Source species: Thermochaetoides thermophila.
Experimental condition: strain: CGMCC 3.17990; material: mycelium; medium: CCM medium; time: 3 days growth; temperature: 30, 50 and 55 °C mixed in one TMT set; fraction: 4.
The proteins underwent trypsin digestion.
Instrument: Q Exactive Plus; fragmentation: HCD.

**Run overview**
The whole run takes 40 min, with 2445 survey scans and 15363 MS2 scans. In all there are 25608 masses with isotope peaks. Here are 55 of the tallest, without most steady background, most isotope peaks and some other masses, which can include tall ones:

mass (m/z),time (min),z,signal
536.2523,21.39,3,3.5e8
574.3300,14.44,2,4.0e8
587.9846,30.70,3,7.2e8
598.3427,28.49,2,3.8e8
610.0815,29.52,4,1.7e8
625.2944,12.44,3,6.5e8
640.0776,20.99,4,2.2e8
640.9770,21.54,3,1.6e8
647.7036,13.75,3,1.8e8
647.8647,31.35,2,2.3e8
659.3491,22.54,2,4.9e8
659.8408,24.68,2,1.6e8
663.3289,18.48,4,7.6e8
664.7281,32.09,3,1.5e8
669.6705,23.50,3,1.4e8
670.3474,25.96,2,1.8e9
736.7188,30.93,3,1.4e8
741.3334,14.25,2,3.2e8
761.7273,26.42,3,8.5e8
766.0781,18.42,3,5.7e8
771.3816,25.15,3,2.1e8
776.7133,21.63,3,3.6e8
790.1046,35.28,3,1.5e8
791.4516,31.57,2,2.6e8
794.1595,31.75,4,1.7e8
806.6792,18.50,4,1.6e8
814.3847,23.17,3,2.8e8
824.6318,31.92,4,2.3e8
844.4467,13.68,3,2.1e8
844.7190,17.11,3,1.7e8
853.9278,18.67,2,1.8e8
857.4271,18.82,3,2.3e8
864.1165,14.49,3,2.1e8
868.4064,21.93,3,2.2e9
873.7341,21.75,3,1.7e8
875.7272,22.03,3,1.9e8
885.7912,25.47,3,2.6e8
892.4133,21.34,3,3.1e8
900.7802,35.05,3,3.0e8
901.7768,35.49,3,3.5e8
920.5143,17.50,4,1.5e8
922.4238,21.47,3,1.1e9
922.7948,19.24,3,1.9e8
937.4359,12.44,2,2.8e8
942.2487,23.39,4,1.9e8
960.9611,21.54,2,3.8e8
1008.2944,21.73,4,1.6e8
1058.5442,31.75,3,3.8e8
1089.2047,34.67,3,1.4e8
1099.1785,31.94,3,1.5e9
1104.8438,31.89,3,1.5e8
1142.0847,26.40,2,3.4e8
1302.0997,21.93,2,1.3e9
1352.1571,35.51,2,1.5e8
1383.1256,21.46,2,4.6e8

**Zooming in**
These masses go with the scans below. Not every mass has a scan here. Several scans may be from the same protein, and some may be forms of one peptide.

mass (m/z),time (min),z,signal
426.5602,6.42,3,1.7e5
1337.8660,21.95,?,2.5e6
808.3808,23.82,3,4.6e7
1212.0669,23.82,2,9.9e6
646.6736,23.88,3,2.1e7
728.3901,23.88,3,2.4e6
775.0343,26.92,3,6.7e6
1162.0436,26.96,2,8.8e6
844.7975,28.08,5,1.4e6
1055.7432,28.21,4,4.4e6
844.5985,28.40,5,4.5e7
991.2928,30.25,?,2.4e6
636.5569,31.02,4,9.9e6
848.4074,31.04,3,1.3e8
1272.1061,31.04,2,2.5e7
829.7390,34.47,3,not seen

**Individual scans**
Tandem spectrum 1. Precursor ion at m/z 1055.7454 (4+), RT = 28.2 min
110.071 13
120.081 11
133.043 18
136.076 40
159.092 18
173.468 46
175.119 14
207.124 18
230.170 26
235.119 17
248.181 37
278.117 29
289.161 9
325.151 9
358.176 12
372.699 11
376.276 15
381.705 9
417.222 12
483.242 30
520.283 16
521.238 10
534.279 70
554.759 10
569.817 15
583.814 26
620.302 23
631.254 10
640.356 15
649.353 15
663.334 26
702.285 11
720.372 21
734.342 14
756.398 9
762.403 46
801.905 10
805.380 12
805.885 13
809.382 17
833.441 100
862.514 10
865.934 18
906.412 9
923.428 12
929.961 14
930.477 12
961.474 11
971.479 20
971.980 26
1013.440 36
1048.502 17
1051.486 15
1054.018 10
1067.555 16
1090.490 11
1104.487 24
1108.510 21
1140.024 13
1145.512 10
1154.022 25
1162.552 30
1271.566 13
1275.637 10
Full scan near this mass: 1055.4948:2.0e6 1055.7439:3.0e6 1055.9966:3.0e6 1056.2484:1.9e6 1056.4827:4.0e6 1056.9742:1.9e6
Identified fragments:
175.119: y1
289.161: y2
483.242: y4
620.302: y5
734.342: y6
961.474: y8
1048.502: y9
1162.552: y10
1275.637: y11
805.380: y14++
906.412: y16++
663.334: b4
762.403: b5
833.441: b6
1067.555: b8
534.279: b8++
583.814: b9++
640.356: b10++
720.372: b11++
801.905: b12++
865.934: b13++
929.961: b14++
1054.018: b16++
1145.512: y10-NH3
971.479: b15-H2O++
971.980: b15-NH3++
207.124: int(PH-CO)
235.119: int(PH)
521.238: int(YQQT)
110.071: immonium H
120.081: immonium F
133.043: immonium C(cam)
136.076: immonium Y
159.092: immonium W
230.170: cleaved tag
805.885: y14++ M+1
Candidates, best first:
- (+229.16)-AC(+57.02)TTVAPHVLC(+57.02)YQQTFWNSN(+0.98)GNYINSNLNHGHNR at M+2 (85%)
From: Glucoamylase (CTHT_0002240, G0RZA2, Chaetomium thermophilum)

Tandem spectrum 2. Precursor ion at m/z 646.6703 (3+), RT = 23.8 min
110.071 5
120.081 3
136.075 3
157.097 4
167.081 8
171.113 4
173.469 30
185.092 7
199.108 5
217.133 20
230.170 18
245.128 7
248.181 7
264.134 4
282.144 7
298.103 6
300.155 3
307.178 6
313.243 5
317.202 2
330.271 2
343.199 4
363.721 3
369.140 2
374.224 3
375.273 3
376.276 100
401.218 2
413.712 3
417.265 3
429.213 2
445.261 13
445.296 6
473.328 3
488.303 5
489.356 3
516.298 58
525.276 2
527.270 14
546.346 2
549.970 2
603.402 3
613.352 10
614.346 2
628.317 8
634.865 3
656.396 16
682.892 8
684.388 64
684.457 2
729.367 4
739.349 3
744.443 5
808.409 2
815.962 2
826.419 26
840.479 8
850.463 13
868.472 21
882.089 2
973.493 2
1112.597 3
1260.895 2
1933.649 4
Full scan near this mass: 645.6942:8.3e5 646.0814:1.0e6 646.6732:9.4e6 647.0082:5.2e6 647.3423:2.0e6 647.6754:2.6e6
Identified fragments:
376.276: y1
527.270: y2
628.317: y3
729.367: y4
826.419: y5
413.712: y5++
973.493: y6
317.202: b1
374.224: b2
445.261: b3
516.298: b4
613.352: b5
684.388: b6
868.472: b8
1112.597: b10
808.409: y5-H2O
850.463: b8-H2O
417.265: a3
488.303: a4
656.396: a6
840.479: a8
157.097: int(PS-CO)
167.081: int(PS-H2O)
171.113: int(PT-CO)
185.092: int(PS)
199.108: int(PT)
217.133: int(PF-CO)
245.128: int(PF)
264.134: int(PSP-H2O)
282.144: int(PSP)
300.155: int(PTT)
429.213: int(PSPF)
120.081: immonium F
230.170: cleaved tag
Candidates, best first:
- (+229.16)-SGAAPAPSPFPTTC(+47.98)K(+229.16) (90%)
From: Glucoamylase (CTHT_0002240, G0RZA2, Chaetomium thermophilum)

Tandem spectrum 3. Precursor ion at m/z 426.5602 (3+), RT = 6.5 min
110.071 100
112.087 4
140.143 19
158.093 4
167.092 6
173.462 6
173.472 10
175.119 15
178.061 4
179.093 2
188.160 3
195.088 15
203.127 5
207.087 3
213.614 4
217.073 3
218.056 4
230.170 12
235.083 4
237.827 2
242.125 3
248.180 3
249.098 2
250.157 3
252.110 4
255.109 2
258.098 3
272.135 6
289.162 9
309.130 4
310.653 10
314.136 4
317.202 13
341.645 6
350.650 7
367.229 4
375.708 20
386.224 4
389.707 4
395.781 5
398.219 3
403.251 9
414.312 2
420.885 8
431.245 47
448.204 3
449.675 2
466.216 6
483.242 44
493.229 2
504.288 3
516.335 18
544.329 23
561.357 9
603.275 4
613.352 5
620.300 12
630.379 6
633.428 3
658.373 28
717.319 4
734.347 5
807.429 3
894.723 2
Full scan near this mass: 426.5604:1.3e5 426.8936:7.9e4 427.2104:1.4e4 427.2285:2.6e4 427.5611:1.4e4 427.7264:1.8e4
Identified fragments:
175.119: y1
289.162: y2
213.614: y3++
483.242: y4
242.125: y4++
620.300: y5
310.653: y5++
734.347: y6
317.202: b1
431.245: b2
544.329: b3
658.373: b4
398.219: b5++
158.093: y1-NH3
272.135: y2-NH3
466.216: y4-NH3
603.275: y5-NH3
717.319: y6-NH3
389.707: b5-NH3++
403.251: a2
516.335: a3
630.379: a4
420.885: precursor-NH3+++
167.092: int(HG-CO)
195.088: int(HG)
252.110: int(NH)
309.130: int(NHG)
110.071: immonium H
112.087: immonium R-NH3
230.170: cleaved tag
Candidates, best first:
- (+229.16)-SNLNHGHNR (99%)
From: Glucoamylase (CTHT_0002240, G0RZA2, Chaetomium thermophilum)

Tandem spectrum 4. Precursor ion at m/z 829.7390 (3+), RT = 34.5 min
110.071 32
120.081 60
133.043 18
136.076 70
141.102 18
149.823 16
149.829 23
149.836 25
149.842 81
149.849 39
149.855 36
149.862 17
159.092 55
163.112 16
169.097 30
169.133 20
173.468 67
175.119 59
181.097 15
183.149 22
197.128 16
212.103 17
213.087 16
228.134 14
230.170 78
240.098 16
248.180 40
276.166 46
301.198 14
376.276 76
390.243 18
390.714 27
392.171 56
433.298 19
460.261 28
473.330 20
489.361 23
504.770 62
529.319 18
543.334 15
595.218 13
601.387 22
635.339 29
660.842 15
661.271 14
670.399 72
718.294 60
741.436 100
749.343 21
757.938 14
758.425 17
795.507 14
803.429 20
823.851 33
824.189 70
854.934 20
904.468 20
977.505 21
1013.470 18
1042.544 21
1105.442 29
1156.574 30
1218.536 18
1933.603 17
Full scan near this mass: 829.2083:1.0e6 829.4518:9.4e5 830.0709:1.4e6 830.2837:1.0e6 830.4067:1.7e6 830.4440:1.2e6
Identified fragments:
175.119: y1
392.171: y3
661.271: y6
718.294: y7
1105.442: y10
1218.536: y11
460.261: b2
670.399: b4
741.436: b5
1042.544: b7
1156.574: b8
529.319: a3
212.103: int(GGP)
228.134: int(IGG)
133.043: immonium C(cam)
159.092: immonium W
230.170: cleaved tag
Candidates, best first:
- (+229.16)-ETPIAWN(+0.98)NLLC(+57.02)NIGGPN(+0.98)GC(+57.02)R (95%)
From: Glucoamylase (CTHT_0002240, G0RZA2, Chaetomium thermophilum)

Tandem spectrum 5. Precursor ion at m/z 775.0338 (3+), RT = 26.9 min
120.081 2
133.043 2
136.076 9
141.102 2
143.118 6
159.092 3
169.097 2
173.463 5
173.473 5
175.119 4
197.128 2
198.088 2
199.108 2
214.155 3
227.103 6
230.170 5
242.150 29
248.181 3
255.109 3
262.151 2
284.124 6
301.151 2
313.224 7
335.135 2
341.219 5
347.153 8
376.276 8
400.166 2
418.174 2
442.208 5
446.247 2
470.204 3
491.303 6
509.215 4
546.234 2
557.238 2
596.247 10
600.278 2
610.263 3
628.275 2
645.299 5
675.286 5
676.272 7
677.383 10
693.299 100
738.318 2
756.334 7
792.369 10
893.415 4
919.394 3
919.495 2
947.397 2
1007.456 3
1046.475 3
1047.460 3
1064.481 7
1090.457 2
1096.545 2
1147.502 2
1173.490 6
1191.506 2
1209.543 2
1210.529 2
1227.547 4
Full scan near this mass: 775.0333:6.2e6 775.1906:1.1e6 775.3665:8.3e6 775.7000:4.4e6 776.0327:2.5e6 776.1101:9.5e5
Identified fragments:
175.119: y1
262.151: y2
509.215: y4
255.109: y4++
596.247: y5
693.299: y6
347.153: y6++
792.369: y7
893.415: y8
1007.456: y9
1064.481: y10
1227.547: y11
242.150: b3
341.219: b4
1096.545: b11
675.286: y6-H2O
676.272: y6-NH3
1046.475: y10-H2O
1047.460: y10-NH3
1209.543: y11-H2O
1210.529: y11-NH3
214.155: a3
313.224: a4
197.128: int(VP)
199.108: int(PE-CO)
227.103: int(PE)
284.124: int(PEG)
335.135: int(YGN)
470.204: int(PEGW)
557.238: int(PEGWS)
628.275: int(PEGWSA)
133.043: immonium C(cam)
136.076: immonium Y
159.092: immonium W
Candidates, best first:
- AGIVPEGWSAQYGNTVPSSC(+57.02)SR (99%)
From: Glucoamylase (CTHT_0002240, G0RZA2, Chaetomium thermophilum)

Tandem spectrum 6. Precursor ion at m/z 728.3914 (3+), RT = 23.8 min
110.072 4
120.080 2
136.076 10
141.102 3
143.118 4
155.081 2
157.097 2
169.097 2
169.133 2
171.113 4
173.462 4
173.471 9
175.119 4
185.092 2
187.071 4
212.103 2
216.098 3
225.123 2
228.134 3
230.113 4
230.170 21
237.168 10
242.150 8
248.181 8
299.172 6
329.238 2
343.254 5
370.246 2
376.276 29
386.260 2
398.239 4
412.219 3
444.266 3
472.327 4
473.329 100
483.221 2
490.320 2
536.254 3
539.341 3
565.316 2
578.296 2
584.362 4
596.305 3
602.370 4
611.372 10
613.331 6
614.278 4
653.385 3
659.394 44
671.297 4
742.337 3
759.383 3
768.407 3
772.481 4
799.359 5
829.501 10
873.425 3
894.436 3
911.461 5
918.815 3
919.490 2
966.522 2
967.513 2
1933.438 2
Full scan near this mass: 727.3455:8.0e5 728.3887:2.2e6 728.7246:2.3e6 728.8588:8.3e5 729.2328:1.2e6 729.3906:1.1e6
Identified fragments:
376.276: y1
473.329: y2
237.168: y2++
602.370: y3
659.394: y4
772.481: y5
829.501: y6
242.150: b2
299.172: b3
398.239: b4
613.331: b6
911.461: b10
584.362: y3-H2O
225.123: b2-NH3
596.305: b6-NH3
894.436: b10-NH3
370.246: a4
143.118: int(GL-CO)
157.097: int(GV)
171.113: int(GL)
185.092: int(PS)
187.071: int(GE)
212.103: int(NP)
216.098: int(TN)
228.134: int(GGL)
412.219: int(VTNP)
230.170: cleaved tag
Candidates, best first:
- LQGVTNPSGGLSDGAGLGEPK(+229.16) (99%)
From: Glucoamylase (CTHT_0002240, G0RZA2, Chaetomium thermophilum)

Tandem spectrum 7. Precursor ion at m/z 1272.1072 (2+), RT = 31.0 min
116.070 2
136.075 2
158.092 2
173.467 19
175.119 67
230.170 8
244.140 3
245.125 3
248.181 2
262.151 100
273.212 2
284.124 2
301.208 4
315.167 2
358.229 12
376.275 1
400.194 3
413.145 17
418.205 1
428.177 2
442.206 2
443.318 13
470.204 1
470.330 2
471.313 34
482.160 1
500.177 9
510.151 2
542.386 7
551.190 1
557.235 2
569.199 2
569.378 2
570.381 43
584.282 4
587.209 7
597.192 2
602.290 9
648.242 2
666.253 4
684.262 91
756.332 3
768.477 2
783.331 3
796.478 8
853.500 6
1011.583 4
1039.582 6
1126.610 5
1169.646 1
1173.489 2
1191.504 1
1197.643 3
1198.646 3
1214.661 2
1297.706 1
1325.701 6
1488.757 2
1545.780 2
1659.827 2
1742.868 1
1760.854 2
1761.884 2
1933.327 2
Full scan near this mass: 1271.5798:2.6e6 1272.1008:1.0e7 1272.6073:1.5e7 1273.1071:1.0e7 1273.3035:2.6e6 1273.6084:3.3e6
Identified fragments:
175.119: y1
262.151: y2
413.145: y3
500.177: y4
587.209: y5
684.262: y6
783.331: y7
301.208: b1
358.229: b2
471.313: b3
570.381: b4
796.478: b6
853.500: b7
1039.582: b8
1126.610: b9
1197.643: b10
1325.701: b11
1488.757: b12
1545.780: b13
1659.827: b14
158.092: y1-NH3
244.140: y2-H2O
245.125: y2-NH3
569.199: y5-H2O
666.253: y6-H2O
1742.868: b15-H2O
273.212: a1
443.318: a3
542.386: a4
768.477: a6
1011.583: a8
1169.646: a10
1297.706: a11
284.124: int(PEG)
315.167: int(NTV)
470.204: int(PEGW)
510.151: int(PSSC(+47.98)S)
557.235: int(PEGWS)
136.075: immonium Y
230.170: cleaved tag
1198.646: b10 M+1
Candidates, best first:
- (+229.16)-AGIVPEGWSAQYGNTVPSSC(+47.98)SR (90%)
From: Glucoamylase (CTHT_0002240, G0RZA2, Chaetomium thermophilum)

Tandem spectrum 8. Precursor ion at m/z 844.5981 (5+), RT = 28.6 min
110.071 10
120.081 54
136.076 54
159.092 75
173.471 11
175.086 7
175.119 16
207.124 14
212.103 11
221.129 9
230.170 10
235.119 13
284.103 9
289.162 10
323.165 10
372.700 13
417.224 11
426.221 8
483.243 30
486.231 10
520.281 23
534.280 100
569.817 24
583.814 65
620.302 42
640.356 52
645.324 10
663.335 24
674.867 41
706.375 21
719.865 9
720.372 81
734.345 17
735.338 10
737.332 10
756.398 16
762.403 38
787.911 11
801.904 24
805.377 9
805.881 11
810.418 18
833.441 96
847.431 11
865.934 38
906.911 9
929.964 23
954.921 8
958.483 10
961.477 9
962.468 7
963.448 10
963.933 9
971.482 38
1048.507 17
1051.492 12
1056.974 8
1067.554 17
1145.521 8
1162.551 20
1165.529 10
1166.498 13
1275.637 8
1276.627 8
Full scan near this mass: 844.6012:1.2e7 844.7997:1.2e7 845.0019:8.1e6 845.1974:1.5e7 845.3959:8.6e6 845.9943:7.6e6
Compared with scan 3, the neutral mass is about 2941.30 Da heavier. Shared peaks include that scan's y1, y2, y4, y5 and y6.
Identified fragments:
175.119: y1
289.162: y2
426.221: y3
483.243: y4
620.302: y5
734.345: y6
847.431: y7
961.477: y8
1048.507: y9
1162.551: y10
1275.637: y11
805.881: y14++
906.911: y16++
963.933: y17++
1056.974: y18++
663.335: b4
762.403: b5
833.441: b6
1067.554: b8
534.280: b8++
583.814: b9++
640.356: b10++
720.372: b11++
801.904: b12++
865.934: b13++
929.964: b14++
1145.521: y10-NH3
954.921: y17-H2O++
645.324: b4-H2O
971.482: b15-H2O++
207.124: int(PH-CO)
235.119: int(PH)
110.071: immonium H
120.081: immonium F
136.076: immonium Y
159.092: immonium W
230.170: cleaved tag
Candidates, best first:
- (+229.16)-AC(+57.02)TTVAPHVLC(+57.02)YQQTFWNSN(+0.98)GN(+0.98)YINSNLNHGHNR (50%)
- (+229.16)-AC(+57.02)TTVAPHVLC(+57.02)YQQTFWNSN(+0.98)GNYINSNLNHGHNR at M+1 (25%)
- (+229.16)-AC(+57.02)TTVAPHVLC(+57.02)YQQTFWN(+0.98)SN(+0.98)GNYINSNLNHGHNR (10%)
- (+229.16)-AC(+57.02)TTVAPHVLC(+57.02)YQQTFWNSNGN(+0.98)YINSNLNHGHNR at M+1 (5%)
From: Glucoamylase (CTHT_0002240, G0RZA2, Chaetomium thermophilum)

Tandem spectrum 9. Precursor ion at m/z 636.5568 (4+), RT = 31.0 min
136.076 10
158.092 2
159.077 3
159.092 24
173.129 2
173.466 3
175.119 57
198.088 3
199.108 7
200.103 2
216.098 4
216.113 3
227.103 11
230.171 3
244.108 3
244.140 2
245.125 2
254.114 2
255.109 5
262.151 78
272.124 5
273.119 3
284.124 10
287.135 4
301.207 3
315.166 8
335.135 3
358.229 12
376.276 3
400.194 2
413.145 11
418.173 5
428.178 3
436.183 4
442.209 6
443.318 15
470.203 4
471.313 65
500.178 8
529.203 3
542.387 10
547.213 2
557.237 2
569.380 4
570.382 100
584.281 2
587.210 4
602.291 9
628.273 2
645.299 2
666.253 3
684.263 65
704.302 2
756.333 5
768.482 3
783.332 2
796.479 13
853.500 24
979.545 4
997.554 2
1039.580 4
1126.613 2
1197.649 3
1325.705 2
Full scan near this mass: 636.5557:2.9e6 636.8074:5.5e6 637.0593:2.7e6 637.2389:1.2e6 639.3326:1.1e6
Same neutral mass as scan 7, in a different charge state and at about the same time. Recurring here: scan 7's b11, y1, y2, y3, y4, y5, y6 and y7.
Identified fragments:
175.119: y1
262.151: y2
413.145: y3
500.178: y4
587.210: y5
684.263: y6
783.332: y7
301.207: b1
358.229: b2
471.313: b3
570.382: b4
796.479: b6
853.500: b7
1039.580: b8
1126.613: b9
1197.649: b10
1325.705: b11
158.092: y1-NH3
244.140: y2-H2O
245.125: y2-NH3
666.253: y6-H2O
443.318: a3
542.387: a4
768.482: a6
159.077: int(SA)
198.088: int(NT-H2O)
199.108: int(PE-CO)
200.103: int(AQ)
216.098: int(NT)
216.113: int(GW-CO)
227.103: int(PE)
244.108: int(GW)
254.114: int(PSS-H2O)
255.109: int(GNT-H2O)
272.124: int(PSS)
273.119: int(GNT)
284.124: int(PEG)
287.135: int(SAQ)
315.166: int(NTV)
335.135: int(YGN)
436.183: int(YGNT)
470.203: int(PEGW)
557.237: int(PEGWS)
628.273: int(PEGWSA)
136.076: immonium Y
159.092: immonium W
230.171: cleaved tag
Candidates, best first:
- (+229.16)-AGIVPEGWSAQYGNTVPSSC(+47.98)SR (90%)
From: Glucoamylase (CTHT_0002240, G0RZA2, Chaetomium thermophilum)

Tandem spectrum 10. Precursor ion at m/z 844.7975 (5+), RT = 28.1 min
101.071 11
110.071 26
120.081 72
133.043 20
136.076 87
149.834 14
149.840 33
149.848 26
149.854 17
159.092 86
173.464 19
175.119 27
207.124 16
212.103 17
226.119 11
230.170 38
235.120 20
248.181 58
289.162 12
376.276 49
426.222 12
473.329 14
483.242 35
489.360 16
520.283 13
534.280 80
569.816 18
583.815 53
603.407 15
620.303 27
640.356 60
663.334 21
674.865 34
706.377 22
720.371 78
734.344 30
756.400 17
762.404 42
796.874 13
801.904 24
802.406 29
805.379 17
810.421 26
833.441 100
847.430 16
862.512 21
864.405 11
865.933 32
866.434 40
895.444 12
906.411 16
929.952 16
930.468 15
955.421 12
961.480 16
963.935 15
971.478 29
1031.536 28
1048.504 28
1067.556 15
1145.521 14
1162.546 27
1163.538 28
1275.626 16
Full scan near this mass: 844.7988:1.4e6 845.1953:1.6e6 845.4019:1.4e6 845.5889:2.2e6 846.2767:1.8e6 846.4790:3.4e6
Identified fragments:
175.119: y1
289.162: y2
426.222: y3
483.242: y4
620.303: y5
734.344: y6
847.430: y7
961.480: y8
1048.504: y9
1162.546: y10
1275.626: y11
805.379: y14++
906.411: y16++
663.334: b4
762.404: b5
833.441: b6
1067.556: b8
534.280: b8++
583.815: b9++
640.356: b10++
720.371: b11++
801.904: b12++
865.933: b13++
1145.521: y10-NH3
796.874: y14-NH3++
971.478: b15-H2O++
207.124: int(PH-CO)
235.120: int(PH)
101.071: immonium Q
110.071: immonium H
120.081: immonium F
133.043: immonium C(cam)
136.076: immonium Y
159.092: immonium W
230.170: cleaved tag
802.406: b12++ M+1
866.434: b13++ M+1
Candidates, best first:
- (+229.16)-AC(+57.02)TTVAPHVLC(+57.02)YQQTFWNSN(+0.98)GNYINSNLNHGHNR at M+2 (85%)
From: Glucoamylase (CTHT_0002240, G0RZA2, Chaetomium thermophilum)

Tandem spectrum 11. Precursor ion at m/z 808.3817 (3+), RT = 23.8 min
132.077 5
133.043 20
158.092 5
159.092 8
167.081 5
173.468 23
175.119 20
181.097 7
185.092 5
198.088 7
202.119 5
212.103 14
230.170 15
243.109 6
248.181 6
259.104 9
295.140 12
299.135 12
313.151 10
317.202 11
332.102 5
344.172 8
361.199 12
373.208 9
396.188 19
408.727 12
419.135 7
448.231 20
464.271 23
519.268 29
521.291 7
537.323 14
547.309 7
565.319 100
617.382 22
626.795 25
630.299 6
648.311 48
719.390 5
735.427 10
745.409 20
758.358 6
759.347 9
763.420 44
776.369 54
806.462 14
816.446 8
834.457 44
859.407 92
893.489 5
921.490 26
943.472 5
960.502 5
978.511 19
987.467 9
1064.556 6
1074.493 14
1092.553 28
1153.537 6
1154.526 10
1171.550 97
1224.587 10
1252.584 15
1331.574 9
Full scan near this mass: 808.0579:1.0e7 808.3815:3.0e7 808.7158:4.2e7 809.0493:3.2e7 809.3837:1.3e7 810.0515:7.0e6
Identified fragments:
175.119: y1
361.199: y2
448.231: y3
519.268: y4
648.311: y5
776.369: y6
859.407: y7
987.467: y8
1074.493: y9
1171.550: y10
1331.574: y11
317.202: b1
464.271: b2
565.319: b3
763.420: b5
834.457: b6
921.490: b7
978.511: b8
1092.553: b9
1252.584: b10
158.092: y1-NH3
344.172: y2-NH3
630.299: y5-H2O
758.358: y6-H2O
759.347: y6-NH3
1153.537: y10-H2O
1154.526: y10-NH3
547.309: b3-H2O
745.409: b5-H2O
816.446: b6-H2O
960.502: b8-H2O
537.323: a3
735.427: a5
806.462: a6
893.489: a7
1064.556: a9
1224.587: a10
167.081: int(PS-H2O)
185.092: int(PS)
212.103: int(QT(-18.01))
259.104: int(SGN)
295.140: int(PSQ-H2O)
299.135: int(SQT(-18.01))
313.151: int(PSQ)
332.102: int(GNC(+57.02))
396.188: int(PSQT(-18.01))
419.135: int(SGNC(+57.02))
133.043: immonium C(cam)
159.092: immonium W
230.170: cleaved tag
Candidates, best first:
- (+229.16)-SFTPTASGNC(+57.02)PSQT(-18.01)QEASWR (85%)
From: Glucoamylase (CTHT_0002240, G0RZA2, Chaetomium thermophilum)

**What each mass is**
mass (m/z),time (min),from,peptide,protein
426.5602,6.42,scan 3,(+229.16)-SNLNHGHNR,Glucoamylase (G0RZA2)
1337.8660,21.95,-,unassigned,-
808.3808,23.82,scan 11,(+229.16)-SFTPTASGNC(+57.02)PSQT(-18.01)QEASWR,Glucoamylase (G0RZA2)
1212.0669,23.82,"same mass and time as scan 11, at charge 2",(+229.16)-SFTPTASGNC(+57.02)PSQT(-18.01)QEASWR,Glucoamylase (G0RZA2)
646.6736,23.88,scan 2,(+229.16)-SGAAPAPSPFPTTC(+47.98)K(+229.16),Glucoamylase (G0RZA2)
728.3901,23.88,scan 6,LQGVTNPSGGLSDGAGLGEPK(+229.16),Glucoamylase (G0RZA2)
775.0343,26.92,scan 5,AGIVPEGWSAQYGNTVPSSC(+57.02)SR,Glucoamylase (G0RZA2)
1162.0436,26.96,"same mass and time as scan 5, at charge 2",AGIVPEGWSAQYGNTVPSSC(+57.02)SR,Glucoamylase (G0RZA2)
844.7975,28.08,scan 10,(+229.16)-AC(+57.02)TTVAPHVLC(+57.02)YQQTFWNSN(+0.98)GNYINSNLNHGHNR at M+2,Glucoamylase (G0RZA2)
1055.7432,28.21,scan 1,(+229.16)-AC(+57.02)TTVAPHVLC(+57.02)YQQTFWNSN(+0.98)GNYINSNLNHGHNR at M+2,Glucoamylase (G0RZA2)
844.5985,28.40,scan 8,(+229.16)-AC(+57.02)TTVAPHVLC(+57.02)YQQTFWNSN(+0.98)GN(+0.98)YINSNLNHGHNR (modification uncertain),Glucoamylase (G0RZA2)
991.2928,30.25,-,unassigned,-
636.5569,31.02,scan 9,(+229.16)-AGIVPEGWSAQYGNTVPSSC(+47.98)SR,Glucoamylase (G0RZA2)
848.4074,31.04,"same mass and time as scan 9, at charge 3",(+229.16)-AGIVPEGWSAQYGNTVPSSC(+47.98)SR,Glucoamylase (G0RZA2)
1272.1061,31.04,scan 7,(+229.16)-AGIVPEGWSAQYGNTVPSSC(+47.98)SR,Glucoamylase (G0RZA2)
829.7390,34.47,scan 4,(+229.16)-ETPIAWN(+0.98)NLLC(+57.02)NIGGPN(+0.98)GC(+57.02)R,Glucoamylase (G0RZA2)

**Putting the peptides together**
- Scans 1, 2, 3, 4, 5, 6, 7, 8, 9, 10 and 11: 7 peptides of Glucoamylase (CTHT_0002240, G0RZA2, Chaetomium thermophilum). These scans cover residues 75-94, 155-175, 279-312, 501-522, 546-560 and 648-667 of its 667 residues.